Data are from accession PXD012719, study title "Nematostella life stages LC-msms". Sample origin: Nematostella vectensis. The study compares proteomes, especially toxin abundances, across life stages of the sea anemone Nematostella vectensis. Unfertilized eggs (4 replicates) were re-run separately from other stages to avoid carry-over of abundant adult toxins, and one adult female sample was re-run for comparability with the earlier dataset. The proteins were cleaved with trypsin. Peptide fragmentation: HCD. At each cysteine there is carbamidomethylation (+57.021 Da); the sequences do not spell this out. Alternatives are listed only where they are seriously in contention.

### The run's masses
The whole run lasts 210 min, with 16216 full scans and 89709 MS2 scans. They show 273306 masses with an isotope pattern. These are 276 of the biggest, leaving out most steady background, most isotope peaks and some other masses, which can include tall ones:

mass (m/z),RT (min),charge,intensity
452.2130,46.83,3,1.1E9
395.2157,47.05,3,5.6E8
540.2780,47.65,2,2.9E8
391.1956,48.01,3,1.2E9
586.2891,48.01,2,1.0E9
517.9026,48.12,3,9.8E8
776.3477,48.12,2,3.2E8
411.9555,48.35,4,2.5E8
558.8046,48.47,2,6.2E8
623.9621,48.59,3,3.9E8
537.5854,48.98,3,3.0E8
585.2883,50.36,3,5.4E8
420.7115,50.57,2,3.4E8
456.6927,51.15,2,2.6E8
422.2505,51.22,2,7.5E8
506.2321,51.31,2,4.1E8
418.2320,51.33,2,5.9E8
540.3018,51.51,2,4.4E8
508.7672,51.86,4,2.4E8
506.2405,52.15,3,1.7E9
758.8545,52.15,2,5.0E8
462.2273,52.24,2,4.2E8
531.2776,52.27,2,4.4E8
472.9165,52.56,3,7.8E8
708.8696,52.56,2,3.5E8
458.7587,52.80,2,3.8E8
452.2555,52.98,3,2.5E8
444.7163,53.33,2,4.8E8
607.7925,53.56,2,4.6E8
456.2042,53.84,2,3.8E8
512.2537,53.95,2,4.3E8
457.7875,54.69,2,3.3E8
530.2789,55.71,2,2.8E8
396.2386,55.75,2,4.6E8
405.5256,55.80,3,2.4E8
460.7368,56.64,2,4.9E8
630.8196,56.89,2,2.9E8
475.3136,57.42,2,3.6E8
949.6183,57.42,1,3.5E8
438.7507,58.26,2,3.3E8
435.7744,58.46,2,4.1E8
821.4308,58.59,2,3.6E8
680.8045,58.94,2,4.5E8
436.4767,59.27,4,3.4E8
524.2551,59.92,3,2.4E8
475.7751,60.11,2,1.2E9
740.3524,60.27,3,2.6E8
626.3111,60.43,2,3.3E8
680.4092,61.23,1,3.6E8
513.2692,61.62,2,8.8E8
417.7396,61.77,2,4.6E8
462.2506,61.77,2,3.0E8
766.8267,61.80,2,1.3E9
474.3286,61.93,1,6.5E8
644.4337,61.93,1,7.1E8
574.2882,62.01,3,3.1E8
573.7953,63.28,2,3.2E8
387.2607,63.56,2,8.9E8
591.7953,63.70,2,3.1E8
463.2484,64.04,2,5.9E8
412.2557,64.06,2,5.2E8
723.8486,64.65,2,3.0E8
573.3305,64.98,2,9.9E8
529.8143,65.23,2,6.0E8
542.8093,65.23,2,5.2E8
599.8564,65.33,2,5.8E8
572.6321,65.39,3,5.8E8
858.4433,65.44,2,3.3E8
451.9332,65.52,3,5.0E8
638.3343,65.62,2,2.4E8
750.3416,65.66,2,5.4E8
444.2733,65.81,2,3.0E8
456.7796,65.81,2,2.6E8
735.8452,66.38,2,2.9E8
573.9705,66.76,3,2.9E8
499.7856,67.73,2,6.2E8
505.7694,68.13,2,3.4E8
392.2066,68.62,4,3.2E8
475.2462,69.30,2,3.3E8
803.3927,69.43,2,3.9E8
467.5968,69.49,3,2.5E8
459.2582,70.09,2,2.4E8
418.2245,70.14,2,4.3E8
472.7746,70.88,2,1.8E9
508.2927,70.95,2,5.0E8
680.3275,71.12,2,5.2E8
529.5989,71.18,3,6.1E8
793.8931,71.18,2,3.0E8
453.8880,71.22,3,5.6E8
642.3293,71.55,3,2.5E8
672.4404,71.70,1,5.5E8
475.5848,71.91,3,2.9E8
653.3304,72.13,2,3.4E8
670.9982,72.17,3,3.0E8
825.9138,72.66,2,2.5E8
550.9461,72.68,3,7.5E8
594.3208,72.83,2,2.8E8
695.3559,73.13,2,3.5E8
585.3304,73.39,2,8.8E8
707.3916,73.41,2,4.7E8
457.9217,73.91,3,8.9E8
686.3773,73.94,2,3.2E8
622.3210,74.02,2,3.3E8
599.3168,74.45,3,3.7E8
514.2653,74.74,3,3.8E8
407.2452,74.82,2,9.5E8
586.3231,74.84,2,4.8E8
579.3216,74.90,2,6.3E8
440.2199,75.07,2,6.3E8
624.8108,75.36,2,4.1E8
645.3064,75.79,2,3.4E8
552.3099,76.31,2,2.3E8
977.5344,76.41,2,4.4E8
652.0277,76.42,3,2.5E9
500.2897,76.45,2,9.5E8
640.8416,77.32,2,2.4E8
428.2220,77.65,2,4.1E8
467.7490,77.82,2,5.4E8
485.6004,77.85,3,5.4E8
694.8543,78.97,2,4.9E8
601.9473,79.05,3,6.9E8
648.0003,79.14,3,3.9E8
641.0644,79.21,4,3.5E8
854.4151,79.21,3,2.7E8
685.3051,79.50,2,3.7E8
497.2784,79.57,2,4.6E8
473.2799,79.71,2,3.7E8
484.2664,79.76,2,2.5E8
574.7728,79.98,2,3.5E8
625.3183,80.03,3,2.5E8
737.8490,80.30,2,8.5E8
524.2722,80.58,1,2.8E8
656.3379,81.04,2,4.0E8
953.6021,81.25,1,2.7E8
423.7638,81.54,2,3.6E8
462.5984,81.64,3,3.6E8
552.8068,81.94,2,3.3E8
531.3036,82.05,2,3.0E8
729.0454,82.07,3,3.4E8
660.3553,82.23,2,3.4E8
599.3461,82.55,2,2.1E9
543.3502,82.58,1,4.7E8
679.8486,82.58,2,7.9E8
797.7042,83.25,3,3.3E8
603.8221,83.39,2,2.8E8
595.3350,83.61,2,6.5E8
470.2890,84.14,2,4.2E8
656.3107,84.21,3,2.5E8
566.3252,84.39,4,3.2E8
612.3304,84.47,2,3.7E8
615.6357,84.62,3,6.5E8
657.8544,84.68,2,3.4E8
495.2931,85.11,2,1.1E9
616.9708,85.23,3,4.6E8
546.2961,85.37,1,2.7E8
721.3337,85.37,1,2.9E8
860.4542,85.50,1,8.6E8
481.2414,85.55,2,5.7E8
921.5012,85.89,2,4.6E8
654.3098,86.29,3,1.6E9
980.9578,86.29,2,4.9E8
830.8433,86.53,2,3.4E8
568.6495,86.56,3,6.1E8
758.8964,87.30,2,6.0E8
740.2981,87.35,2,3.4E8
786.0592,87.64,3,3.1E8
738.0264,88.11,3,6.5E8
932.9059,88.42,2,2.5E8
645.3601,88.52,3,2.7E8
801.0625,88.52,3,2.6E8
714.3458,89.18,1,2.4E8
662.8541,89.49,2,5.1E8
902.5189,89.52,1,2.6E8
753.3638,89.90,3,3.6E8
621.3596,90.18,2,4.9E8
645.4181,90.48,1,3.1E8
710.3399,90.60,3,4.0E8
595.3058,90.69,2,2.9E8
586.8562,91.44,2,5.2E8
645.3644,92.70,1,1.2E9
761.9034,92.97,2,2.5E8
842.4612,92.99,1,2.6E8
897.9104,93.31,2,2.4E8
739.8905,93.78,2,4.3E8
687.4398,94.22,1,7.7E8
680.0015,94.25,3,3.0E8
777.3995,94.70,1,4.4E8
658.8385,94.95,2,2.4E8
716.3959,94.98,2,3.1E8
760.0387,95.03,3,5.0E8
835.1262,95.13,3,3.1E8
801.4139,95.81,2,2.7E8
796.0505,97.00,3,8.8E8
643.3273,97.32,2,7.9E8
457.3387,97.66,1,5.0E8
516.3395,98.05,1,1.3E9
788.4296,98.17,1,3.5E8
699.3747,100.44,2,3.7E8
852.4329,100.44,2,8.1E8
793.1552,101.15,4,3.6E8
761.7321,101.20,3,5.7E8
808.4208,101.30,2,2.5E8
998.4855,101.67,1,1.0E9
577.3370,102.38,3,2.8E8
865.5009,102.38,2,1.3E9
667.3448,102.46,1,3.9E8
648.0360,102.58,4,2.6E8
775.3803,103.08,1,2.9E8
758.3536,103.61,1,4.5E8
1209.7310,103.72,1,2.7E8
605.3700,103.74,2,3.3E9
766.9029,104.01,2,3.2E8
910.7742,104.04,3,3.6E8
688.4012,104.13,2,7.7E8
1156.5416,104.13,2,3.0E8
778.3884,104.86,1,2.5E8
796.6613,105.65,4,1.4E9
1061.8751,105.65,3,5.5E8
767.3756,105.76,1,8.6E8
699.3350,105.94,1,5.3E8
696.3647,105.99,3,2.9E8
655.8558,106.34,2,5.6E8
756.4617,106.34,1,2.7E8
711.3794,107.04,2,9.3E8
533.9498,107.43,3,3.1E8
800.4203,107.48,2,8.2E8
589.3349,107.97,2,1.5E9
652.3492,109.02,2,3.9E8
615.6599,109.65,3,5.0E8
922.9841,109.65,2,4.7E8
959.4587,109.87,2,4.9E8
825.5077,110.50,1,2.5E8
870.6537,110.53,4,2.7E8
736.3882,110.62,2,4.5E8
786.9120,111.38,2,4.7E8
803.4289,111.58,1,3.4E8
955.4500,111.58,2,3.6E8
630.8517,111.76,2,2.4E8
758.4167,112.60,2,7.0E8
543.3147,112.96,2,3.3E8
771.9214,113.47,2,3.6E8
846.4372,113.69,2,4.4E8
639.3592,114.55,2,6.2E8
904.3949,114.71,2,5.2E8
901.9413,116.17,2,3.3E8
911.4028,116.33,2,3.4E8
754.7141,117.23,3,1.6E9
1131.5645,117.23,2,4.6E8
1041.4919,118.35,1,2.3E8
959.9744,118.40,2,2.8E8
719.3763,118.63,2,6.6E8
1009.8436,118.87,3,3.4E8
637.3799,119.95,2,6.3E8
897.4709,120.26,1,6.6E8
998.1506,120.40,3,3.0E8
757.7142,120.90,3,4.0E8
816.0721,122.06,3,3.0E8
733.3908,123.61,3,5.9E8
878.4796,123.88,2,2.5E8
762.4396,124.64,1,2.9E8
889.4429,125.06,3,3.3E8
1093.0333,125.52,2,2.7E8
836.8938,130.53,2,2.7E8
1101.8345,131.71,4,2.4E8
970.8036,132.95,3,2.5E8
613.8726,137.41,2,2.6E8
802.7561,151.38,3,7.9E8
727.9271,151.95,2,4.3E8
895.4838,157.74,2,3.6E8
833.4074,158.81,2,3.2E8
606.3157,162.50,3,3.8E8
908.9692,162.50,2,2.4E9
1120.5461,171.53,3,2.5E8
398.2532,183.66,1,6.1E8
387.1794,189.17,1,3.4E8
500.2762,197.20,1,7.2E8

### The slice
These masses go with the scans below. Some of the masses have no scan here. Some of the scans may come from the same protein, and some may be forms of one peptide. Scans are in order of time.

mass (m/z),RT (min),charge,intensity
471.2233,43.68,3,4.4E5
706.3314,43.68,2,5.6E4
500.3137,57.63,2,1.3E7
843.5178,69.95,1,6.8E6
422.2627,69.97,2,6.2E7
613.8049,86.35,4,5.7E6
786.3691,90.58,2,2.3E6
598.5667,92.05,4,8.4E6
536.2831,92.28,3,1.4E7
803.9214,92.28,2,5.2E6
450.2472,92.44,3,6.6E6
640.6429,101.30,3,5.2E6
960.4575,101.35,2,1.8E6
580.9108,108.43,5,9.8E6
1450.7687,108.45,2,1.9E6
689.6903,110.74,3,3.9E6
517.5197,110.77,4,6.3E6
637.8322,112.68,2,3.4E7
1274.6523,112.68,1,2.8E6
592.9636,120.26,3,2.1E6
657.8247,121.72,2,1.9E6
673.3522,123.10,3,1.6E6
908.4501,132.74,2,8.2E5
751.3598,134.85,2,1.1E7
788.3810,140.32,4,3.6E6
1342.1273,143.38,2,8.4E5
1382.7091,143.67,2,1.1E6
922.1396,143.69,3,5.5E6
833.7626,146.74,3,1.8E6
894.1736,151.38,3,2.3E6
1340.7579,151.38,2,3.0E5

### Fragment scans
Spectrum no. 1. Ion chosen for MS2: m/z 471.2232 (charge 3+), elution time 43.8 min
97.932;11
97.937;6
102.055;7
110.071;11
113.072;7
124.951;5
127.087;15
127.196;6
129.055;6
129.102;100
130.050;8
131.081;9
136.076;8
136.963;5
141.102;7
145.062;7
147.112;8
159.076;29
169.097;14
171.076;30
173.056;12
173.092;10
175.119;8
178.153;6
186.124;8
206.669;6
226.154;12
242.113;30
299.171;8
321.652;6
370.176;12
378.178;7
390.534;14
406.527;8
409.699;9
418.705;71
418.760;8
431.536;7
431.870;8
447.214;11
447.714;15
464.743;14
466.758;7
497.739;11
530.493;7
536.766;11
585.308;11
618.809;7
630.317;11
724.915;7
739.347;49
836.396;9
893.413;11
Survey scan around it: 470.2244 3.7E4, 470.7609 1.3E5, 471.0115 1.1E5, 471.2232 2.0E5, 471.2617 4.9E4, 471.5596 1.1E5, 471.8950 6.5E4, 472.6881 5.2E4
Suggested sequence: TGTSATGPPGDHTGR
Conf.: 0.99
From: MAM domain-containing protein (NEMVEDRAFT_v1g199073, A7RM00)
Ions assigned: 110.071: Imm-H; 131.081: a(2); 159.076: b(2); 175.119: y(1); 242.113: b(3)-H2O; 321.652: y(6)(2+); 370.176: y(7)(2+); 409.699: y(8)-H2O(2+); 418.705: y(8)(2+); 447.214: y(9)(2+); 497.739: y(10)(2+); 739.347: y(7); 836.396: y(8); 893.413: y(9)

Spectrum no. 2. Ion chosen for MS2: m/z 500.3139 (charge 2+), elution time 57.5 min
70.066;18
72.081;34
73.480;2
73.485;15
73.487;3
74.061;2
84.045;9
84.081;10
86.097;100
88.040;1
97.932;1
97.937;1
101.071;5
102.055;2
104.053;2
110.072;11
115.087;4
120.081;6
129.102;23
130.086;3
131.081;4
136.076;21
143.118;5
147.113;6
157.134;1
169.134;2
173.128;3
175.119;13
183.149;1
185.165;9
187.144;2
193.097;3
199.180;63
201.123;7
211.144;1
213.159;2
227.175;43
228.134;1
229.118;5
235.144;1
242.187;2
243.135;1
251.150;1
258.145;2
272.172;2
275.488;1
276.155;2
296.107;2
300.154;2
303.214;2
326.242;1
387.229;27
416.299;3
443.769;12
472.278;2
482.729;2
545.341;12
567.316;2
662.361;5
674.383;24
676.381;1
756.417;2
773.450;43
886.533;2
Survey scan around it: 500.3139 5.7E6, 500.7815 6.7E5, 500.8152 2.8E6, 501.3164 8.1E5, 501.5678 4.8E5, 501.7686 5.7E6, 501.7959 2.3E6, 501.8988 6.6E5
Suggested sequence: LLVEELKR
Conf.: 0.99
From: Costars family protein v1g158749 (v1g158749, A7RHL5)
Ions assigned: 72.081: Imm-V; 84.045: Imm-E-H2O; 84.081: Imm-K-NH3; 86.097: Imm-L/I; 102.055: Imm-E; 175.119: y(1); 185.165: int(LV-CO); 199.180: a(2); 201.123: int(VE-CO); 213.159: int(LV); 227.175: b(2); 229.118: int(VE); 242.187: int(LK); 243.135: int(EL); 303.214: y(2); 326.242: b(3); 387.229: y(6)(2+); 416.299: y(3); 443.769: y(7)(2+); 545.341: y(4); 674.383: y(5); 756.417: y(6)-NH3; 773.450: y(6); 886.533: y(7)

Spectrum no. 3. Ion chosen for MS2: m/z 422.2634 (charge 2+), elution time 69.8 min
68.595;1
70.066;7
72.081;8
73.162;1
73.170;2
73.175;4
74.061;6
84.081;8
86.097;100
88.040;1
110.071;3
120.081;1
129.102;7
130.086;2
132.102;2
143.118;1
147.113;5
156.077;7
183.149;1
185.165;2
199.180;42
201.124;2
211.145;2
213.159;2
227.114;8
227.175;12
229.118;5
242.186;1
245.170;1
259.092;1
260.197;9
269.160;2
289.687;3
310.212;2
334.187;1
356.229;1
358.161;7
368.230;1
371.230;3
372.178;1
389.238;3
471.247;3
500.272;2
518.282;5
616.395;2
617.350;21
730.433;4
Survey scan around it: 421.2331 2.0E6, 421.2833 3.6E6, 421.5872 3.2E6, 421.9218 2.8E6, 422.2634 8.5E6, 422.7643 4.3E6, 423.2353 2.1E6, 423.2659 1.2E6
Relative to scan 2, the neutral mass is about 156.10 Da lighter. The peaks in common include scan 2's b(2). Shifted by that mass: scan 2's y(2) to 147.113 (y(1) here), y(3) to 260.197 (y(2) here), y(4) to 389.238 (y(3) here), y(5) to 518.282 (y(4) here), y(6) to 617.350 (y(5) here).
Suggested sequence: LLVEELK
Conf.: 0.99
From: Costars family protein v1g158749 (v1g158749, A7RHL5)
Ions assigned: 72.081: Imm-V; 84.081: Imm-K-NH3; 86.097: Imm-L/I; 129.102: y(1)-H2O; 130.086: y(1)-NH3; 147.113: y(1); 185.165: int(LV-CO); 199.180: a(2); 201.124: int(VE-CO); 213.159: int(LV); 227.175: b(2); 229.118: int(VE); 242.186: y(2)-H2O; 259.092: int(EE); 260.197: y(2); 358.161: int(VEE); 371.230: y(3)-H2O; 372.178: int(EEL); 389.238: y(3); 471.247: int(LVEE); 500.272: y(4)-H2O; 518.282: y(4); 617.350: y(5); 730.433: y(6)

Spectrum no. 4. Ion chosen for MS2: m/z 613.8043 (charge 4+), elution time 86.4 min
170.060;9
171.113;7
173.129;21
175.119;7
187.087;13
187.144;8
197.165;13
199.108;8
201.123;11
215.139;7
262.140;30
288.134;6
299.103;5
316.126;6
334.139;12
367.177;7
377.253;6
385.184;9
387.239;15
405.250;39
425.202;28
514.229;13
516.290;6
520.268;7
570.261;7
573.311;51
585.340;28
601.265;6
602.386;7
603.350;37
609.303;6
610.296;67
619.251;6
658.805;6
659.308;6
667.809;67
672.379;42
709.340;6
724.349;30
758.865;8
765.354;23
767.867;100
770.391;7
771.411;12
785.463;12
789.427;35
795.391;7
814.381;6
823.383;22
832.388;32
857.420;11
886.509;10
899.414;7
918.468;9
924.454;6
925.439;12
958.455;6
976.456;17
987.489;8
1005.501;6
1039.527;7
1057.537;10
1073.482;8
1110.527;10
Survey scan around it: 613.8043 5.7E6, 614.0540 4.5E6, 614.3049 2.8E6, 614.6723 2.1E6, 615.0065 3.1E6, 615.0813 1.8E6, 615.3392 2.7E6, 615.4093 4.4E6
Suggested sequence: KYLPTWESLDSRPNPGWYDK
Conf.: 0.99
From: alpha-L-fucosidase (NEMVEDRAFT_v1g120822, A7SJT4)
Ions assigned: 171.113: int(PT-CO); 173.129: int(SL-CO); 199.108: int(PT); 201.123: int(SL); 262.140: y(2); 288.134: int(TW); 316.126: int(WE); 367.177: int(PTW-H2O); 377.253: a(3); 385.184: int(PTW); 387.239: b(3)-H2O; 405.250: b(3); 425.202: y(3); 514.229: int(PTWE); 585.340: b(5)-H2O; 601.265: int(PTWES); 603.350: b(5); 609.303: precursor-H2O(4+); 610.296: y(10)(2+); 619.251: int(PGWYD); 658.805: y(11)-H2O(2+); 659.308: y(11)-H2O(2+) 13C; 667.809: y(11)(2+); 724.349: y(12)(2+); 758.865: y(13)-H2O(2+); 765.354: y(6); 767.867: y(13)(2+); 771.411: b(6)-H2O; 789.427: b(6); 823.383: y(14)-H2O(2+); 832.388: y(14)(2+); 918.468: b(7); 925.439: y(15)(2+); 976.456: y(8); 987.489: b(8)-H2O; 1005.501: b(8)

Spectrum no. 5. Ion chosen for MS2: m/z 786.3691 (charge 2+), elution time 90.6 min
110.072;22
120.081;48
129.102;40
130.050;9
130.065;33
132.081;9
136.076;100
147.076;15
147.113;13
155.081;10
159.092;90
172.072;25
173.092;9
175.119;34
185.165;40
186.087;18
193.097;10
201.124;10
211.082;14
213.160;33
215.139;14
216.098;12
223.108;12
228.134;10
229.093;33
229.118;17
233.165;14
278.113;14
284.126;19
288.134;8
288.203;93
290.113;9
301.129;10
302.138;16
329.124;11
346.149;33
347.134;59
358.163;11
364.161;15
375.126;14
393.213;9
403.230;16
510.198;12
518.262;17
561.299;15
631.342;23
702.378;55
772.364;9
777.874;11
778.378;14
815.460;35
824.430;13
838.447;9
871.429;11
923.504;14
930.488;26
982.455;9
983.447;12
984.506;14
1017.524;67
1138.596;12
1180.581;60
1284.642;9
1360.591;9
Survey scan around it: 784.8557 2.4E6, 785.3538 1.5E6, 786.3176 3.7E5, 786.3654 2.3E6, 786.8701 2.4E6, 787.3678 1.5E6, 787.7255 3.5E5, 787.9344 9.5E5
Suggested sequence: GNGYYSDIAIDDIR
Conf.: 0.99
From: MAM domain-containing protein (NEMVEDRAFT_v1g199073, A7RM00)
Ions assigned: 136.076: Imm-Y; 172.072: b(2); 175.119: y(1); 201.124: int(DI-CO); 211.082: b(3)-H2O; 229.093: b(3); 229.118: int(DI); 288.203: y(2); 375.126: b(4)-NH3; 403.230: y(3); 518.262: y(4); 631.342: y(5); 702.378: y(6); 815.460: y(7); 930.488: y(8); 1017.524: y(9); 1180.581: y(10)

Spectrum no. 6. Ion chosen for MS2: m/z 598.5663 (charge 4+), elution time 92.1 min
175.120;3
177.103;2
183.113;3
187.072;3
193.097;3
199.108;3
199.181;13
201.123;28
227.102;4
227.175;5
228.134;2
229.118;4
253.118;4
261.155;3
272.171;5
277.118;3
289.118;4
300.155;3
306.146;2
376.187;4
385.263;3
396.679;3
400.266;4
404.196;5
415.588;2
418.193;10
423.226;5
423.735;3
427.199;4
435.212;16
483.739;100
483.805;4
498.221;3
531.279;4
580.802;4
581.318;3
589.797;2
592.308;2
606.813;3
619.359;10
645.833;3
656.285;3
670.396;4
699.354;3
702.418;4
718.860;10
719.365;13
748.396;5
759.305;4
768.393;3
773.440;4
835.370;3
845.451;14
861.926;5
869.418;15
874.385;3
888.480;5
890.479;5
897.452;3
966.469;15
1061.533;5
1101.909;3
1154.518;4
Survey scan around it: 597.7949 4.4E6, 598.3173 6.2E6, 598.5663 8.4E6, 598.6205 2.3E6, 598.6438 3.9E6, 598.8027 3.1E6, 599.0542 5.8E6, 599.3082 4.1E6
Suggested sequence: ILVGTNAGEVFEVMATDKDKPR as its M+1 isotope
Conf.: 0.90
From: Echinoderm microtubule-associated protein-like 6 (NEMVEDRAFT_v1g83511, A7RIZ6)
Ions assigned: 175.120: y(1); 199.181: a(2); 227.175: b(2); 272.171: y(2); 400.266: y(3); 531.279: y(9)(2+); 580.802: y(10)(2+); 718.860: y(12)(2+); 719.365: y(12)(2+) 13C; 768.393: y(13)(2+); 1061.533: y(9)

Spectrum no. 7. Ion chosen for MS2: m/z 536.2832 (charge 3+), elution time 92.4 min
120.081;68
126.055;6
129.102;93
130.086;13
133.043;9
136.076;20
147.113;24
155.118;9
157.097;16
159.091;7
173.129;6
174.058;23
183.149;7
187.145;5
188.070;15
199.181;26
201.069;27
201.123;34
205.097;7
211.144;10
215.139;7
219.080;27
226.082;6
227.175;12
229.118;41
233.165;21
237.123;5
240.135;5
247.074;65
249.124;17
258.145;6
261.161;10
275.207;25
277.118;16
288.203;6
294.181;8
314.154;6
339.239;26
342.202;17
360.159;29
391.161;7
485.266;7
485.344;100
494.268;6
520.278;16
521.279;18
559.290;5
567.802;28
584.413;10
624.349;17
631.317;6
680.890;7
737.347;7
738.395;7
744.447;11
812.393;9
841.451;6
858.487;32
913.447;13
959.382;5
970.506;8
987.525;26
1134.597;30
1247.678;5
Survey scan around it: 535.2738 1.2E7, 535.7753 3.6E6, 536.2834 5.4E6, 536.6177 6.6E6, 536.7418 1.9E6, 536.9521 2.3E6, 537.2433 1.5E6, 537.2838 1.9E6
Suggested sequence: MDLLFENCVPLKK
Conf.: 0.99
From: Microtubule-associated protein RP/EB family member 1 (NEMVEDRAFT_v1g196354, A7RFB4)
Ions assigned: 120.081: Imm-F; 129.102: y(1)-H2O; 130.086: y(1)-NH3; 133.043: Imm-C(cam); 147.113: y(1); 183.149: int(PL-CO); 199.181: int(LL-CO); 201.123: int(DL-CO); 211.144: int(PL); 219.080: a(2); 227.175: int(LL); 229.118: int(DL); 233.165: int(LF-CO); 247.074: b(2); 249.124: int(FE-CO); 261.161: int(LF); 275.207: y(2); 277.118: int(FE); 339.239: int(PLK); 342.202: int(DLL); 360.159: b(3); 391.161: int(FEN); 485.266: y(8)-H2O(2+); 485.344: y(4); 494.268: y(8)(2+); 559.290: y(9)-NH3(2+); 567.802: y(9)(2+); 584.413: y(5); 624.349: y(10)(2+); 680.890: y(11)(2+); 738.395: y(12)(2+); 744.447: y(6); 858.487: y(7); 970.506: y(8)-NH3; 987.525: y(8); 1134.597: y(9); 1247.678: y(10)

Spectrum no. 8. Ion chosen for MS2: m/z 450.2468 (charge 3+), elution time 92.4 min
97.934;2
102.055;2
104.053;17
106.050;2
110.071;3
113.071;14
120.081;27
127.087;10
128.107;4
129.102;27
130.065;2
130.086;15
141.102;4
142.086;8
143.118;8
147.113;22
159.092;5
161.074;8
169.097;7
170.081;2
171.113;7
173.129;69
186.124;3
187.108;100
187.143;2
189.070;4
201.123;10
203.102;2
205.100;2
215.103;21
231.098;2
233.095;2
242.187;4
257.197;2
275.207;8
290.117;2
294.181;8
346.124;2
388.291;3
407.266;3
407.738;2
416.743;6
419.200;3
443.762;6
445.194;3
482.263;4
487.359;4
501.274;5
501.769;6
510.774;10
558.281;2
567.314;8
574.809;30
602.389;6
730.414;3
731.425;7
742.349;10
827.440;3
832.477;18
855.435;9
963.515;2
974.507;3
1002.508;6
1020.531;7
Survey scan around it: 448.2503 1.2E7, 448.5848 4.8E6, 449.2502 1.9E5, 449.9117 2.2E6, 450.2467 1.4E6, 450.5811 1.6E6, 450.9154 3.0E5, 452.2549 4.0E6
Suggested sequence: SLFDRPPELFK
Conf.: 0.99
From: Uncharacterized protein (NEMVEDRAFT_v1g53549, A7S1E7)
Ions assigned: 102.055: Imm-E; 120.081: Imm-F; 129.102: y(1)-H2O; 130.086: y(1)-NH3; 147.113: y(1); 173.129: a(2); 201.123: b(2); 294.181: y(2); 407.266: y(3); 419.200: int(FDR); 443.762: y(7)(2+); 501.274: y(8)(2+); 574.809: y(9)(2+); 730.414: y(6)

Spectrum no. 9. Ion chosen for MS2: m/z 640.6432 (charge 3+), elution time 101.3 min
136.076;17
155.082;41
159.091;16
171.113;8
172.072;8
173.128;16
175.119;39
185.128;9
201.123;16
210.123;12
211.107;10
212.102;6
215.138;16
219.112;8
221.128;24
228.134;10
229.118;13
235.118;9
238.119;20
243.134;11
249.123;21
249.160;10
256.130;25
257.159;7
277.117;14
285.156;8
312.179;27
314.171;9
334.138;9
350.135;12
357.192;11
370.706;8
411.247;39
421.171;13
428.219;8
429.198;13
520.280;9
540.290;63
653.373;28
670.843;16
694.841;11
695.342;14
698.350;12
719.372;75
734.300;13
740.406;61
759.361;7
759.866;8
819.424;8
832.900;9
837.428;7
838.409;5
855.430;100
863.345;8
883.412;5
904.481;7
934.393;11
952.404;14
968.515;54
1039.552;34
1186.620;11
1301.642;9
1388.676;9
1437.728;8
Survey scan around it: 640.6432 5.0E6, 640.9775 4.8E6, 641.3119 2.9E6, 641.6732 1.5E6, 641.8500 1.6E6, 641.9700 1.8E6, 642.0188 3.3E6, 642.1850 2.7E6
Suggested sequence: GPTFESDFALDSLEVHR
Conf.: 0.99
From: MAM domain-containing protein (NEMVEDRAFT_v1g199073, A7RM00)
Ions assigned: 155.082: b(2); 173.128: int(SL-CO); 175.119: y(1); 185.128: int(AL); 201.123: int(SL); 215.138: int(LE-CO); 219.112: int(FA); 221.128: int(TF-CO); 228.134: a(3); 229.118: int(LD); 238.119: b(3)-H2O; 243.134: int(LE); 249.123: int(TF); 256.130: b(3); 277.117: int(FE); 312.179: y(2); 334.138: int(DFA); 350.135: int(SDF); 370.706: y(6)(2+); 411.247: y(3); 421.171: int(SDFA); 428.219: y(7)(2+); 520.280: y(9)(2+); 540.290: y(4); 653.373: y(5); 694.841: y(12)(2+); 695.342: y(12)(2+) 13C; 734.300: b(7); 740.406: y(6); 759.361: y(13)(2+); 759.866: y(13)(2+) 13C; 832.900: y(14)(2+); 837.428: y(7)-H2O; 838.409: y(7)-NH3; 855.430: y(7); 883.412: y(15)(2+); 934.393: b(9)-H2O; 952.404: b(9); 968.515: y(8); 1039.552: y(9); 1186.620: y(10); 1301.642: y(11); 1388.676: y(12)

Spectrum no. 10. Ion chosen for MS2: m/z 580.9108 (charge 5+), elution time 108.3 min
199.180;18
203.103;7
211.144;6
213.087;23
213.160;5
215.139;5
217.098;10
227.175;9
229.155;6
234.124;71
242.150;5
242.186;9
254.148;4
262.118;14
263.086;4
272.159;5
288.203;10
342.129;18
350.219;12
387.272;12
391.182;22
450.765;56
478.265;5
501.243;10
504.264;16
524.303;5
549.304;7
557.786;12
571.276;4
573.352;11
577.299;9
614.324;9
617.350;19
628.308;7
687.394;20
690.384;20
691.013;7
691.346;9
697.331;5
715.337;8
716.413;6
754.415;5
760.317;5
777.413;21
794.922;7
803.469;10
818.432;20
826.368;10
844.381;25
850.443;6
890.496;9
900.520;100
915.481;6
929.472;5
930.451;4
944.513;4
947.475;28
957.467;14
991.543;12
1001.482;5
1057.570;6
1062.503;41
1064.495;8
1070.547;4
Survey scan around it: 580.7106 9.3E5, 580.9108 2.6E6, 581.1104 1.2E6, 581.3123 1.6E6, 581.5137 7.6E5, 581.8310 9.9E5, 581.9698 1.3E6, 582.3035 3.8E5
Suggested sequence: IVHYDSELLLQGVHDHVDIVLLKDE as its M+1 isotope
Conf.: 0.99
From: Costars family protein v1g158749 (v1g158749, A7RHL5)
Ions assigned: 213.160: b(2); 263.086: y(2); 350.219: b(3); 391.182: y(3); 504.264: y(4); 577.299: precursor-NH3(5+); 617.350: y(5); 628.308: b(5); 691.013: b(18)(3+); 691.346: b(18)(3+) 13C; 697.331: b(6)-H2O; 715.337: b(6); 716.413: y(6); 794.922: y(14)(2+); 826.368: b(7)-H2O; 844.381: b(7); 850.443: y(15)-NH3(2+); 915.481: y(16)(2+); 929.472: y(24)(3+); 944.513: y(8); 957.467: b(8); 1070.547: b(9)

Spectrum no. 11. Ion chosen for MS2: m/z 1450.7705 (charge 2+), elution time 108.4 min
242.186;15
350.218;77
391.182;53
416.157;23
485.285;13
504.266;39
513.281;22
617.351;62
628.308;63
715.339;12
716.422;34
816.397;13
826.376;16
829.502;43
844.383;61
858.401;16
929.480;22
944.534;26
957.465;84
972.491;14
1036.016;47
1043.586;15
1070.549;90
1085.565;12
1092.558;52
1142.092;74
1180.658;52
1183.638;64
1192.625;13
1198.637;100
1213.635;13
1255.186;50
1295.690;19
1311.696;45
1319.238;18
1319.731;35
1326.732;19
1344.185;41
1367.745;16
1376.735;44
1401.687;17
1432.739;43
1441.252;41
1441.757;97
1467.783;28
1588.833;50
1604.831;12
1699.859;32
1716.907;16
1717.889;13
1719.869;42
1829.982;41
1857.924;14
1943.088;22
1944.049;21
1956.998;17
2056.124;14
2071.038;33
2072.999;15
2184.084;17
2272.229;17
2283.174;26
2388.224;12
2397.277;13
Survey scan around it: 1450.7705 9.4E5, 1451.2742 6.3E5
Suggested sequence: IVHYDSELLLQGVHDHVDIVLLKDE as its M+1 isotope
Conf.: 0.99
From: Costars family protein v1g158749 (v1g158749, A7RHL5)
Ions assigned: 242.186: int(LK); 350.218: b(3); 391.182: y(3); 416.157: int(HYD); 485.285: a(4); 504.266: y(4); 513.281: b(4); 617.351: y(5); 628.308: b(5); 715.339: b(6); 716.422: y(6); 826.376: b(7)-H2O; 829.502: y(7); 844.383: b(7); 944.534: y(8); 957.465: b(8); 1036.016: b(18)(2+); 1043.586: y(9); 1070.549: b(9); 1092.558: b(19)(2+); 1142.092: b(20)(2+); 1180.658: y(10); 1183.638: b(10); 1198.637: b(21)(2+); 1255.186: b(22)(2+); 1295.690: y(11); 1311.696: b(11); 1319.238: b(23)(2+); 1319.731: b(23)(2+) 13C; 1344.185: y(23)(2+); 1367.745: b(24)-H2O(2+); 1376.735: b(24)(2+); 1432.739: y(12); 1441.252: precursor-H2O(2+); 1441.757: precursor-NH3(2+); 1467.783: b(13); 1588.833: y(14); 1604.831: b(14); 1699.859: y(15)-NH3; 1716.907: y(15); 1719.869: b(15); 1829.982: y(16); 2056.124: y(18); 2071.038: b(18); 2184.084: b(19); 2272.229: y(20); 2283.174: b(20)

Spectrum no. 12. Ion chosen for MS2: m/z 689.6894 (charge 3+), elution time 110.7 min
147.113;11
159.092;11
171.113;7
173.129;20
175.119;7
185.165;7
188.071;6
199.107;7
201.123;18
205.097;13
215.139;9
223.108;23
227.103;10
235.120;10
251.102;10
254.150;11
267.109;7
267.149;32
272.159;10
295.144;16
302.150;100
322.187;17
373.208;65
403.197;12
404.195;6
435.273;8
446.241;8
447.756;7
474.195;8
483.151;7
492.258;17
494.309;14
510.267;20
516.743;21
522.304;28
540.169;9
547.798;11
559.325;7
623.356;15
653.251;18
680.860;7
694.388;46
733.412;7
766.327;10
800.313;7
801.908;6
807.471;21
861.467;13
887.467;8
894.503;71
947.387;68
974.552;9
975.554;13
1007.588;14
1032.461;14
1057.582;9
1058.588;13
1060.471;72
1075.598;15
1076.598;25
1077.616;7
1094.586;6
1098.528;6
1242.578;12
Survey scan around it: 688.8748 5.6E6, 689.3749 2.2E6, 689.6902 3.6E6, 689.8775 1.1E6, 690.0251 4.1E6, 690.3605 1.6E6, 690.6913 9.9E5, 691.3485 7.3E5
Suggested sequence: FFLGHDDDIISLALHPEK
Conf.: 0.99
From: Echinoderm microtubule-associated protein-like 6 (NEMVEDRAFT_v1g83511, A7RIZ6)
Ions assigned: 147.113: y(1); 171.113: int(LG); 173.129: int(IS-CO); 199.107: int(PE-CO); 201.123: int(IS); 227.103: int(PE); 235.120: int(HP); 254.150: int(SLA-H2O); 267.149: a(2); 272.159: int(SLA); 295.144: b(2); 322.187: int(ALH); 373.208: y(3); 435.273: int(LALH); 447.756: y(8)(2+); 474.195: b(8)(2+); 492.258: y(4)-H2O; 510.267: y(4); 623.356: y(5); 694.388: y(6); 801.908: y(14)(2+); 807.471: y(7); 894.503: y(8); 947.387: b(8); 1007.588: y(9); 1060.471: b(9); 1242.578: b(11)-H2O

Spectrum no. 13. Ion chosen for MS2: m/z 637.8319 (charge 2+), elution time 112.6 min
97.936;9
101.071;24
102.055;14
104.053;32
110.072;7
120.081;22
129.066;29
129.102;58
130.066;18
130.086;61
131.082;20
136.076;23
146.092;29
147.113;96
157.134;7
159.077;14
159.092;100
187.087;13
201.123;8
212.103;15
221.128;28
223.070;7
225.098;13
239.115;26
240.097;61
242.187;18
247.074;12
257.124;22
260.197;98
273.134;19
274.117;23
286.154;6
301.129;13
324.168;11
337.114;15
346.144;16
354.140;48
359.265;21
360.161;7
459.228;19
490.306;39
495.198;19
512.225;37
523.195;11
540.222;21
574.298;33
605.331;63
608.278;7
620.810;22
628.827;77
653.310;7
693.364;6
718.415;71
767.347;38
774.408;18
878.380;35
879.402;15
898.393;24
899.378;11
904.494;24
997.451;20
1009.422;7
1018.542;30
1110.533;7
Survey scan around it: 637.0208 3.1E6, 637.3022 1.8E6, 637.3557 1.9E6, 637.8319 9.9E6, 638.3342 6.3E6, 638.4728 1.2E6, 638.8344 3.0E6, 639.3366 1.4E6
Suggested sequence: QQNWIDMVLK
Conf.: 0.99
From: Phospholipase A2 (NEMVEDRAFT_v1g199410, A7RMR9)
Ions assigned: 101.071: a(1); 104.053: Imm-M; 129.102: y(1)-H2O; 130.086: y(1)-NH3; 147.113: y(1); 159.092: Imm-W; 239.115: b(2)-H2O; 240.097: b(2)-NH3; 242.187: y(2)-H2O; 247.074: int(DM); 257.124: b(2); 260.197: y(2); 273.134: int(NW-CO); 301.129: int(NW); 346.144: int(DMV); 354.140: b(3)-NH3; 359.265: y(3); 459.228: int(IDMV); 490.306: y(4); 540.222: b(4)-NH3; 605.331: y(5); 628.827: precursor-H2O(2+); 653.310: b(5)-NH3; 718.415: y(6); 767.347: b(6)-H2O; 898.393: b(7)-H2O; 899.378: b(7)-NH3; 904.494: y(7); 997.451: b(8)-H2O; 1018.542: y(8); 1110.533: b(9)-H2O

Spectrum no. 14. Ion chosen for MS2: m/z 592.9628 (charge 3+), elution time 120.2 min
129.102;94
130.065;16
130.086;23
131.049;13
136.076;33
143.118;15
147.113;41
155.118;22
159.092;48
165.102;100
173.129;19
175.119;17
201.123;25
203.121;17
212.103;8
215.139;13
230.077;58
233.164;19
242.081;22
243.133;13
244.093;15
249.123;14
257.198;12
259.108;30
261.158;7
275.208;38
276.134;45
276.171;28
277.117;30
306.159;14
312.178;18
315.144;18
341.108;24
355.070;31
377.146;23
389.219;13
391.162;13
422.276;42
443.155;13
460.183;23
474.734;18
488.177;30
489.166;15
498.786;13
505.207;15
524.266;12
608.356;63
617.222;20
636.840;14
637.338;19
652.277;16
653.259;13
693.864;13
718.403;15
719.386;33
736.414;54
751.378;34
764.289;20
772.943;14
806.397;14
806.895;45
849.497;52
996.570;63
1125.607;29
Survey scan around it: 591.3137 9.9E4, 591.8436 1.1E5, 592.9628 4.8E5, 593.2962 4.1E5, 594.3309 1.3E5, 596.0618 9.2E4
Suggested sequence: FQDNFEFLQWFKK
Conf.: 0.99
From: Microtubule-associated protein RP/EB family member 1 (NEMVEDRAFT_v1g196354, A7RFB4)
Ions assigned: 129.102: y(1)-H2O; 130.086: y(1)-NH3; 147.113: y(1); 159.092: Imm-W; 230.077: int(DN); 233.164: int(FL-CO); 244.093: int(QD); 249.123: int(FE-CO); 257.198: y(2)-H2O; 259.108: b(2)-NH3; 261.158: int(FL); 275.208: y(2); 276.134: b(2); 276.171: int(FK); 277.117: int(FE); 315.144: int(QW); 377.146: int(DNF); 389.219: int(FLQ); 391.162: b(3); 422.276: y(3); 488.177: b(4)-NH3; 498.786: y(7)(2+); 505.207: b(4); 608.356: y(4); 636.840: y(9)(2+); 637.338: y(9)(2+) 13C; 652.277: b(5); 693.864: y(10)(2+); 719.386: y(5)-NH3; 736.414: y(5); 751.378: y(11)(2+); 764.289: b(6)-NH3; 806.397: y(12)-H2O(2+); 849.497: y(6); 996.570: y(7); 1125.607: y(8)

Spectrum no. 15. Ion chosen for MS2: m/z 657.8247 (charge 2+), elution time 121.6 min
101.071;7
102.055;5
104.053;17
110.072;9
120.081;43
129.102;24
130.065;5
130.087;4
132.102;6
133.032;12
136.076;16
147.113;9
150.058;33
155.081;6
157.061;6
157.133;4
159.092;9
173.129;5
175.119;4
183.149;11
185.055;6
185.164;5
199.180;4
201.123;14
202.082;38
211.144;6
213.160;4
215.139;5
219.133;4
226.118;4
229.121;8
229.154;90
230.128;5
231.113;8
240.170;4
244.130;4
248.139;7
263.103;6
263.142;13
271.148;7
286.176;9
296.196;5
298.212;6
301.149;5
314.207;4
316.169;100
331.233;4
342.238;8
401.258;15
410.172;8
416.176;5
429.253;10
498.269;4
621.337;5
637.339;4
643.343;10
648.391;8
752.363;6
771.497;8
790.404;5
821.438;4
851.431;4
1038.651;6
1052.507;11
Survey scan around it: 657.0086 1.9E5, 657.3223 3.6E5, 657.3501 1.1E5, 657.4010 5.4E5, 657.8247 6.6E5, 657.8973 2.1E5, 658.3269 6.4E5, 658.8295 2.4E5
Suggested sequence: SNVDKVFFDLM
Conf.: 0.99
From: small monomeric GTPase (NEMVEDRAFT_v1g181274, A7RRV2)
Ions assigned: 104.053: Imm-M; 120.081: Imm-F; 150.058: y(1); 185.055: b(2)-NH3; 202.082: b(2); 263.142: y(2); 301.149: b(3); 410.172: int(FFD); 416.176: b(4); 643.343: b(6); 790.404: b(7); 1052.507: b(9)

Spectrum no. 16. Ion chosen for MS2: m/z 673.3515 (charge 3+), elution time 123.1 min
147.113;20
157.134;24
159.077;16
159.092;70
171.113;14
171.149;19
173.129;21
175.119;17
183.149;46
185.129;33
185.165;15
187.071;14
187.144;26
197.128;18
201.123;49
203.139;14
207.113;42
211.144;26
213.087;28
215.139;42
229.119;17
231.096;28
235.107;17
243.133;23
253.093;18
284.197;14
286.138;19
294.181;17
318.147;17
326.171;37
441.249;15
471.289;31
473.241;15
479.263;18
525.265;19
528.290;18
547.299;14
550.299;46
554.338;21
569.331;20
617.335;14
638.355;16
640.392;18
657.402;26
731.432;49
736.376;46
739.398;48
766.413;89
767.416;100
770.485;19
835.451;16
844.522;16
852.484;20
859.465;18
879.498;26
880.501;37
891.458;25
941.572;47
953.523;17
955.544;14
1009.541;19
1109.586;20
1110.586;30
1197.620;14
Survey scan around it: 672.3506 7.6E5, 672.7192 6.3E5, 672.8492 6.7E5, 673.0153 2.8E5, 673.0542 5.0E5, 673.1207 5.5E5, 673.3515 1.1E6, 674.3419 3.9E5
Suggested sequence: HDLIAWVNDTLTLNYTK as its M+1 isotope
Conf.: 0.98
From: Microtubule-associated protein RP/EB family member 1 (NEMVEDRAFT_v1g196354, A7RFB4)
Ions assigned: 147.113: y(1); 159.092: Imm-W; 253.093: b(2); 479.263: b(4); 525.265: y(4); 550.299: b(5); 638.355: y(5); 736.376: b(6); 739.398: y(6); 835.451: b(7); 852.484: y(7); 953.523: y(8)

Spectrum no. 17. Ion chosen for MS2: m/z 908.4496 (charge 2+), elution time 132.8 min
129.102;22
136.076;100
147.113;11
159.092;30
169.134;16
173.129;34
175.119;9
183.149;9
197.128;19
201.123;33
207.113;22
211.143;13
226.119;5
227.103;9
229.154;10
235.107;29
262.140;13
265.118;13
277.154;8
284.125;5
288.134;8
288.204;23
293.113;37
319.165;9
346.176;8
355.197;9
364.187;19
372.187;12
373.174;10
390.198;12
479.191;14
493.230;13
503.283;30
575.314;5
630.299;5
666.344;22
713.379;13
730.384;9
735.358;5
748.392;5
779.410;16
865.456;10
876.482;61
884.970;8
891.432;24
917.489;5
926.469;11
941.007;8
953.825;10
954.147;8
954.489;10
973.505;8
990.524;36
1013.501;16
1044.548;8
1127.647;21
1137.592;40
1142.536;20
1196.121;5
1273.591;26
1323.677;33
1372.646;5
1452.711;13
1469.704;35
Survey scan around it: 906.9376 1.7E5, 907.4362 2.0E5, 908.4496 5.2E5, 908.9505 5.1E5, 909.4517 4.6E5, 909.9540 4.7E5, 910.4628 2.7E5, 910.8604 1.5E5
Suggested sequence: SLYEWFNPLYLQDK
Conf.: 0.99
From: alpha-L-fucosidase (NEMVEDRAFT_v1g120822, A7SJT4)
Ions assigned: 129.102: y(1)-H2O; 136.076: Imm-Y; 147.113: y(1); 159.092: Imm-W; 173.129: a(2); 183.149: int(PL-CO); 201.123: b(2); 211.143: int(PL); 262.140: y(2); 265.118: int(YE-CO); 277.154: int(LY); 293.113: int(YE); 346.176: b(3)-H2O; 364.187: b(3); 372.187: y(3)-H2O; 373.174: y(3)-NH3; 390.198: y(3); 479.191: int(YEW); 493.230: b(4); 503.283: y(4); 666.344: y(5); 876.482: y(7); 973.505: y(8)-NH3; 990.524: y(8); 1137.592: y(9); 1323.677: y(10); 1452.711: y(11)

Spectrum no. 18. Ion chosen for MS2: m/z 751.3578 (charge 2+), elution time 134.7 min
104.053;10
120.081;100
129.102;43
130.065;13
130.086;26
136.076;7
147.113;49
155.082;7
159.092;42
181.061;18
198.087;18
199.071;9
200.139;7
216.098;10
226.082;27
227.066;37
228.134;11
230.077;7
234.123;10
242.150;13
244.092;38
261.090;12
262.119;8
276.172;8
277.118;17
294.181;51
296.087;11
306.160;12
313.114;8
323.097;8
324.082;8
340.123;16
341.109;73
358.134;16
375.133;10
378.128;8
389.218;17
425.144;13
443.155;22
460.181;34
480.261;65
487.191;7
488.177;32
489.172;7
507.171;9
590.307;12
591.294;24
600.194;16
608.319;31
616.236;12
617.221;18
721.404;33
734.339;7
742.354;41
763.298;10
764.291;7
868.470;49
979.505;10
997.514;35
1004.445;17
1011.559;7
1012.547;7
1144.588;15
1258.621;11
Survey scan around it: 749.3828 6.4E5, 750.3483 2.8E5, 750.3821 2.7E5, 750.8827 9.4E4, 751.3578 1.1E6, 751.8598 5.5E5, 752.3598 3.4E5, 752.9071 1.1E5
Suggested sequence: QDNFEFLQWFK
Conf.: 0.99
From: Microtubule-associated protein RP/EB family member 1 (NEMVEDRAFT_v1g196354, A7RFB4)
Ions assigned: 120.081: Imm-F; 129.102: y(1)-H2O; 130.086: y(1)-NH3; 147.113: y(1); 159.092: Imm-W; 216.098: a(2); 226.082: b(2)-H2O; 227.066: b(2)-NH3; 230.077: int(DN); 234.123: int(NF-CO); 242.150: int(LQ); 244.092: b(2); 262.119: int(NF); 276.172: y(2)-H2O; 277.118: int(FE); 294.181: y(2); 340.123: b(3)-H2O; 341.109: b(3)-NH3; 358.134: b(3); 389.218: int(FLQ); 480.261: y(3); 487.191: b(4)-H2O; 488.177: b(4)-NH3; 590.307: y(4)-H2O; 591.294: y(4)-NH3; 608.319: y(4); 616.236: b(5)-H2O; 617.221: b(5)-NH3; 721.404: y(5); 742.354: precursor-H2O(2+); 763.298: b(6)-H2O; 764.291: b(6)-NH3; 868.470: y(6); 979.505: y(7)-H2O; 997.514: y(7); 1004.445: b(8)-H2O; 1144.588: y(8); 1258.621: y(9)

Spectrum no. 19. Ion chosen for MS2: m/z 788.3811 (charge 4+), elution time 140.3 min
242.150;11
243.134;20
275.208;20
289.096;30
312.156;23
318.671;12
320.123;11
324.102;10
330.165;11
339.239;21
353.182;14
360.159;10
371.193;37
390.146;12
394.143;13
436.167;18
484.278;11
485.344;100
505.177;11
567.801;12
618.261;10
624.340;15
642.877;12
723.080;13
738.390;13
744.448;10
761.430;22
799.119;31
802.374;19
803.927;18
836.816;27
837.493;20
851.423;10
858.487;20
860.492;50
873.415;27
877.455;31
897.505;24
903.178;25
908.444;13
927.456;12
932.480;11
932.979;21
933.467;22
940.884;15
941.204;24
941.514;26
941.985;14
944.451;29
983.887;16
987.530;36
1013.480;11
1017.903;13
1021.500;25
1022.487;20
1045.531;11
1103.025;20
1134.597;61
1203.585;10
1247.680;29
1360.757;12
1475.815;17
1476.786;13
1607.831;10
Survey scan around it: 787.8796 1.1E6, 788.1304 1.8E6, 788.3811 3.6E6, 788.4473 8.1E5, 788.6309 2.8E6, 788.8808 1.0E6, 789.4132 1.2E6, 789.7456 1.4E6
Suggested sequence: IEQLCTGAAYCQFMDLLFENCVPLKK as its M+2 isotope
Conf.: 0.99
From: Microtubule-associated protein RP/EB family member 1 (NEMVEDRAFT_v1g196354, A7RFB4)
Ions assigned: 242.150: int(QL); 243.134: b(2); 275.208: y(2); 289.096: int(CQ); 324.102: int(YC); 339.239: int(PLK); 353.182: b(3)-H2O; 360.159: int(MDL); 371.193: b(3); 390.146: int(CTGA); 394.143: int(FMD); 436.167: int(CQF); 484.278: b(4); 485.344: y(4); 567.801: y(9)(2+); 624.340: y(10)(2+); 738.390: y(12)(2+); 744.448: y(6); 802.374: b(7); 803.927: y(13)(2+); 858.487: y(7); 873.415: b(8); 877.455: y(14)(2+); 932.480: y(15)-H2O(2+); 932.979: y(15)-NH3(2+); 944.451: b(9); 987.530: y(8); 1021.500: y(16)(2+); 1103.025: y(17)(2+); 1134.597: y(9); 1247.680: y(10); 1360.757: y(11)

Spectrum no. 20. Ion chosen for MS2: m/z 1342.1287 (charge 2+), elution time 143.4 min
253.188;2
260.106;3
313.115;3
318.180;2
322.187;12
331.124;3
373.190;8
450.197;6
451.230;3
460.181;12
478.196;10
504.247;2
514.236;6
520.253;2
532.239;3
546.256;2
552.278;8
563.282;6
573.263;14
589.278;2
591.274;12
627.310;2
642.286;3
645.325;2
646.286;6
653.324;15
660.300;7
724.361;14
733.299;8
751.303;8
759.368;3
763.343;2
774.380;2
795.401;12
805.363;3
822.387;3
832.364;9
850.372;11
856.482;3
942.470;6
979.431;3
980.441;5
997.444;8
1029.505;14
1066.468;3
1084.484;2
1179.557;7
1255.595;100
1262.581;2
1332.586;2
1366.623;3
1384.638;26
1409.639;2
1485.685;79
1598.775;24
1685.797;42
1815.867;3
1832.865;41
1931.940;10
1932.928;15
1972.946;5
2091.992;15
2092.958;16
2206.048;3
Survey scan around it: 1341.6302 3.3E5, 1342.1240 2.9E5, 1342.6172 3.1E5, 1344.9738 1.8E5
Suggested sequence: SGEGFLCVFSITEPESFAATTEFR as its M+1 isotope
Conf.: 0.99
From: small monomeric GTPase (NEMVEDRAFT_v1g181274, A7RRV2)
Ions assigned: 260.106: int(CV); 313.115: b(4)-H2O; 318.180: int(GFL); 322.187: y(2); 331.124: b(4); 373.190: int(LCV); 450.197: a(5); 451.230: y(3); 460.181: b(5)-H2O; 478.196: b(5); 532.239: int(PESFA); 552.278: y(4); 563.282: a(6); 573.263: b(6)-H2O; 591.274: b(6); 653.324: y(5); 724.361: y(6); 733.299: b(7)-H2O; 751.303: b(7); 795.401: y(7); 822.387: a(8); 832.364: b(8)-H2O; 850.372: b(8); 942.470: y(8); 979.431: b(9)-H2O; 980.441: b(9)-H2O 13C; 997.444: b(9); 1029.505: y(9); 1066.468: b(10)-H2O; 1084.484: b(10); 1179.557: b(11)-H2O; 1255.595: y(11); 1366.623: y(12)-H2O; 1384.638: y(12); 1409.639: b(13)-H2O; 1485.685: y(13); 1598.775: y(14); 1685.797: y(15); 1832.865: y(16); 1931.940: y(17); 1932.928: y(17) 13C; 2091.992: y(18)

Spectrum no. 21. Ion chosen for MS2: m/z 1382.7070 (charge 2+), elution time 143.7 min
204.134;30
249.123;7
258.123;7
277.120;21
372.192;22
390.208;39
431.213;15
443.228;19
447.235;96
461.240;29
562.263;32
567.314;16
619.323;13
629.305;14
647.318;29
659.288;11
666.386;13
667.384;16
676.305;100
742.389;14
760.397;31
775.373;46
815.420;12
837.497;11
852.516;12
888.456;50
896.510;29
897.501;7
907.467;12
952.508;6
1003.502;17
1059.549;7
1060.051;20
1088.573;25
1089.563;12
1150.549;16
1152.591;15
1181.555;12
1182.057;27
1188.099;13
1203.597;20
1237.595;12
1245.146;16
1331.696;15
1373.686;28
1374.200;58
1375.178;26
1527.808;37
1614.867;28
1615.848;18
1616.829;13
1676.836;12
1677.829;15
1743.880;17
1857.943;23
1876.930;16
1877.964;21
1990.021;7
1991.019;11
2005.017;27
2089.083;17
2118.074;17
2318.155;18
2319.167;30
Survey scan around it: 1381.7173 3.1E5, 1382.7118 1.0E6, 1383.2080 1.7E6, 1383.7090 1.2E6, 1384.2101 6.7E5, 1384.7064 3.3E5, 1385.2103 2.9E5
Suggested sequence: EFLAWLFNESPVKDTVLVNDGWGK
Conf.: 0.99
From: alpha-L-fucosidase (NEMVEDRAFT_v1g120822, A7SJT4)
Ions assigned: 204.134: y(2); 249.123: a(2); 258.123: int(AW); 277.120: b(2); 372.192: b(3)-H2O; 390.208: b(3); 443.228: b(4)-H2O; 447.235: y(4); 461.240: b(4); 562.263: y(5); 619.323: a(5); 629.305: b(5)-H2O; 647.318: b(5); 659.288: y(6)-NH3; 676.305: y(6); 742.389: b(6)-H2O; 760.397: b(6); 775.373: y(7); 888.456: y(8); 907.467: b(7); 1003.502: b(8)-H2O; 1059.549: y(19)(2+); 1088.573: y(10); 1150.549: b(9); 1152.591: y(20)(2+); 1188.099: b(21)(2+); 1203.597: y(11); 1237.595: b(10); 1331.696: y(12); 1373.686: precursor-H2O(2+); 1374.200: precursor-NH3(2+); 1527.808: y(14); 1614.867: y(15); 1676.836: b(14); 1677.829: b(14) 13C; 1743.880: y(16); 1857.943: y(17); 1876.930: b(16); 1990.021: b(17); 1991.019: b(17) 13C; 2005.017: y(18); 2089.083: b(18); 2118.074: y(19); 2318.155: b(20); 2319.167: b(20) 13C

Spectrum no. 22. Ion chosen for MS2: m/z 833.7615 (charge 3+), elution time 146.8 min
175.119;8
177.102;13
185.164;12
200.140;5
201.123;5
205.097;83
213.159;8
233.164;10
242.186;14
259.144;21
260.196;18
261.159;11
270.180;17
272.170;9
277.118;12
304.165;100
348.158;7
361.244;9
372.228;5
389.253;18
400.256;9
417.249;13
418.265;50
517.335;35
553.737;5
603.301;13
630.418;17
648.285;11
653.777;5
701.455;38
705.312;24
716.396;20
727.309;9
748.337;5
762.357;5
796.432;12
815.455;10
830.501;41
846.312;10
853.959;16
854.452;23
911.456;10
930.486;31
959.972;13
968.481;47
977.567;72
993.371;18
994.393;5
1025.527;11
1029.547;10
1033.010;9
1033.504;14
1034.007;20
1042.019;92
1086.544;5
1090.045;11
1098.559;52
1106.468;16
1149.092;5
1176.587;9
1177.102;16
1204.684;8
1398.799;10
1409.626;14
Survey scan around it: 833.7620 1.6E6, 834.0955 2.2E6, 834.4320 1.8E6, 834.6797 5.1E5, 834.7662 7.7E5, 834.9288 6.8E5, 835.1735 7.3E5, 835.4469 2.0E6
Suggested sequence: FGVLFNDDRCANIFEALVGTLK
Conf.: 0.99
From: Costars family protein v1g158749 (v1g158749, A7RHL5)
Ions assigned: 177.102: a(2); 185.164: int(VL-CO); 201.123: y(4)-NH3(2+); 205.097: b(2); 213.159: int(VL); 233.164: int(LF-CO); 242.186: y(2)-H2O; 260.196: y(2); 261.159: int(LF); 270.180: int(GVL); 277.118: int(FE); 304.165: b(3); 348.158: int(FEA); 361.244: y(3); 389.253: a(4); 400.256: y(4)-H2O; 417.249: b(4); 418.265: y(4); 517.335: y(5); 630.418: y(6); 701.455: y(7); 705.312: b(12)(2+); 796.432: y(14)(2+); 830.501: y(8); 911.456: y(16)(2+); 959.972: y(17)-NH3(2+); 968.481: y(17)(2+); 977.567: y(9); 1033.504: y(18)-NH3(2+); 1034.007: y(18)-NH3(2+) 13C; 1042.019: y(18)(2+); 1090.045: y(19)-NH3(2+); 1098.559: y(19)(2+); 1204.684: y(11); 1409.626: b(12)

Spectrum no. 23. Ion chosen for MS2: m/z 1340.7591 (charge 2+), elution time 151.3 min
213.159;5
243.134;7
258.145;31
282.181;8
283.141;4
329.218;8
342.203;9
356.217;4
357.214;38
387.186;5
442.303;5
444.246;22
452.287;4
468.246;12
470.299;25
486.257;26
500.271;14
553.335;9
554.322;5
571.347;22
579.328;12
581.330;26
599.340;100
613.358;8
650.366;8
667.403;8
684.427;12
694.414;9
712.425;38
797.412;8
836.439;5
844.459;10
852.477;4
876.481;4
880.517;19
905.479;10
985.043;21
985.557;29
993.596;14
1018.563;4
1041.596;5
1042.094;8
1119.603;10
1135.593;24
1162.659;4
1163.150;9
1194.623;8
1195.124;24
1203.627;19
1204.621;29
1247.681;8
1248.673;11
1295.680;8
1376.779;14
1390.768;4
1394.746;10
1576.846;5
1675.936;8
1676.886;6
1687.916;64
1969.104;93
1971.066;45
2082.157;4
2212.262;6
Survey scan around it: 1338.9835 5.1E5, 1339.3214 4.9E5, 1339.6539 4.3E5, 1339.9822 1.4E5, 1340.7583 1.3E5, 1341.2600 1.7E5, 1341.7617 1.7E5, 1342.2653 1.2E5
Suggested sequence: SGIVIEIPAIPVDKLPTTWAWVFK
Conf.: 0.99
From: alpha-L-fucosidase (NEMVEDRAFT_v1g120822, A7SJT4)
Ions assigned: 213.159: int(IV); 243.134: int(IE); 258.145: b(3); 282.181: int(IPA); 329.218: a(4); 342.203: int(VIE); 356.217: int(IEI); 357.214: b(4); 442.303: a(5); 452.287: b(5)-H2O; 470.299: b(5); 553.335: int(PVDKL); 571.347: a(6); 579.328: y(4); 581.330: b(6)-H2O; 599.340: b(6); 650.366: y(5); 684.427: a(7); 694.414: b(7)-H2O; 712.425: b(7); 836.439: y(6); 844.459: y(14)(2+); 880.517: b(9); 985.043: y(17)(2+); 993.596: b(10); 1041.596: y(18)(2+); 1042.094: y(18)(2+) 13C; 1135.593: y(9); 1162.659: y(20)(2+); 1248.673: y(10); 1376.779: y(11); 1687.916: y(14); 1969.104: y(17); 2082.157: y(18)

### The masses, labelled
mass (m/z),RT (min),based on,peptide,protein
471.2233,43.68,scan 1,TGTSATGPPGDHTGR,MAM domain-containing protein (A7RM00)
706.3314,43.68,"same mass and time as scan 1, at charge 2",TGTSATGPPGDHTGR,MAM domain-containing protein (A7RM00)
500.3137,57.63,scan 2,LLVEELKR,v1g158749
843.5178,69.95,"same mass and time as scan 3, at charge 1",LLVEELK,v1g158749
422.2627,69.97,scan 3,LLVEELK,v1g158749
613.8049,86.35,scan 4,KYLPTWESLDSRPNPGWYDK,alpha-L-fucosidase (A7SJT4)
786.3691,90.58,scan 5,GNGYYSDIAIDDIR,MAM domain-containing protein (A7RM00)
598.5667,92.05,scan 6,ILVGTNAGEVFEVMATDKDKPR as its M+1 isotope,Echinoderm microtubule-associated protein-like 6 (A7RIZ6)
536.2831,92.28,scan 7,MDLLFENCVPLKK,Microtubule-associated protein RP/EB family member 1 (A7RFB4)
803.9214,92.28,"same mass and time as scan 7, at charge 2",MDLLFENCVPLKK,Microtubule-associated protein RP/EB family member 1 (A7RFB4)
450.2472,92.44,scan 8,SLFDRPPELFK,Uncharacterized protein (A7S1E7)
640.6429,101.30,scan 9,GPTFESDFALDSLEVHR,MAM domain-containing protein (A7RM00)
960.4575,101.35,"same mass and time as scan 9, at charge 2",GPTFESDFALDSLEVHR,MAM domain-containing protein (A7RM00)
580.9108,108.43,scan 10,IVHYDSELLLQGVHDHVDIVLLKDE as its M+1 isotope,v1g158749
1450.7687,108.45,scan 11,IVHYDSELLLQGVHDHVDIVLLKDE as its M+1 isotope,v1g158749
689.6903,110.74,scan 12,FFLGHDDDIISLALHPEK,Echinoderm microtubule-associated protein-like 6 (A7RIZ6)
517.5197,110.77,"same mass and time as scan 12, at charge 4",FFLGHDDDIISLALHPEK,Echinoderm microtubule-associated protein-like 6 (A7RIZ6)
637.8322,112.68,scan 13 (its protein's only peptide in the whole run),QQNWIDMVLK,Phospholipase A2 (A7RMR9) (rests on one peptide)
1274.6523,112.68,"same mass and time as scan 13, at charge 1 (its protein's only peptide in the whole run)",QQNWIDMVLK,Phospholipase A2 (A7RMR9) (rests on one peptide)
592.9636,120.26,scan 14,FQDNFEFLQWFKK,Microtubule-associated protein RP/EB family member 1 (A7RFB4)
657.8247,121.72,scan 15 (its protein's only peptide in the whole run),SNVDKVFFDLM,small monomeric GTPase (A7RRV2) (rests on one peptide)
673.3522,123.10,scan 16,HDLIAWVNDTLTLNYTK as its M+1 isotope,Microtubule-associated protein RP/EB family member 1 (A7RFB4)
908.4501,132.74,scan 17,SLYEWFNPLYLQDK,alpha-L-fucosidase (A7SJT4)
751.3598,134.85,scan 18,QDNFEFLQWFK,Microtubule-associated protein RP/EB family member 1 (A7RFB4)
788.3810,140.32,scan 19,IEQLCTGAAYCQFMDLLFENCVPLKK as its M+2 isotope,Microtubule-associated protein RP/EB family member 1 (A7RFB4)
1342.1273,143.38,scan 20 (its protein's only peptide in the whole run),SGEGFLCVFSITEPESFAATTEFR as its M+1 isotope,small monomeric GTPase (A7RRV2) (rests on one peptide)
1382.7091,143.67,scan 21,EFLAWLFNESPVKDTVLVNDGWGK,alpha-L-fucosidase (A7SJT4)
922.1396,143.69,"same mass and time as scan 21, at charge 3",EFLAWLFNESPVKDTVLVNDGWGK,alpha-L-fucosidase (A7SJT4)
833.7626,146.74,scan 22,FGVLFNDDRCANIFEALVGTLK,v1g158749
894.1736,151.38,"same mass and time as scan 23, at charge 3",SGIVIEIPAIPVDKLPTTWAWVFK,alpha-L-fucosidase (A7SJT4)
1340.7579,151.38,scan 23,SGIVIEIPAIPVDKLPTTWAWVFK,alpha-L-fucosidase (A7SJT4)

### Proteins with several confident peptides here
- Scans 1, 5 and 9: 3 peptides of MAM domain-containing protein (NEMVEDRAFT_v1g199073, A7RM00). These scans cover residues 252-266, 635-651 and 717-730 of its 752 residues.
- Scans 2, 3, 10, 11 and 22: 4 peptides of Costars family protein v1g158749 (v1g158749, A7RHL5). These scans cover residues 9-16, 30-51 and 58-82 of its 82 residues.
- Scans 4, 17, 21 and 23: 4 peptides of alpha-L-fucosidase (NEMVEDRAFT_v1g120822, A7SJT4). These scans cover residues 22-41, 174-187, 240-263 and 435-458 of its 463 residues.
- Scans 6 and 12: 2 peptides of Echinoderm microtubule-associated protein-like 6 (NEMVEDRAFT_v1g83511, A7RIZ6). These scans cover residues 56-73 and 296-317 of its 657 residues.
- Scans 7, 14, 16, 18 and 19: 5 peptides of Microtubule-associated protein RP/EB family member 1 (NEMVEDRAFT_v1g196354, A7RFB4). These scans cover residues 18-60 and 101-113 of its 211 residues.
- Scans 15 and 20: 2 peptides of small monomeric GTPase (NEMVEDRAFT_v1g181274, A7RRV2). These scans cover residues 82-105 and 159-169 of its 200 residues.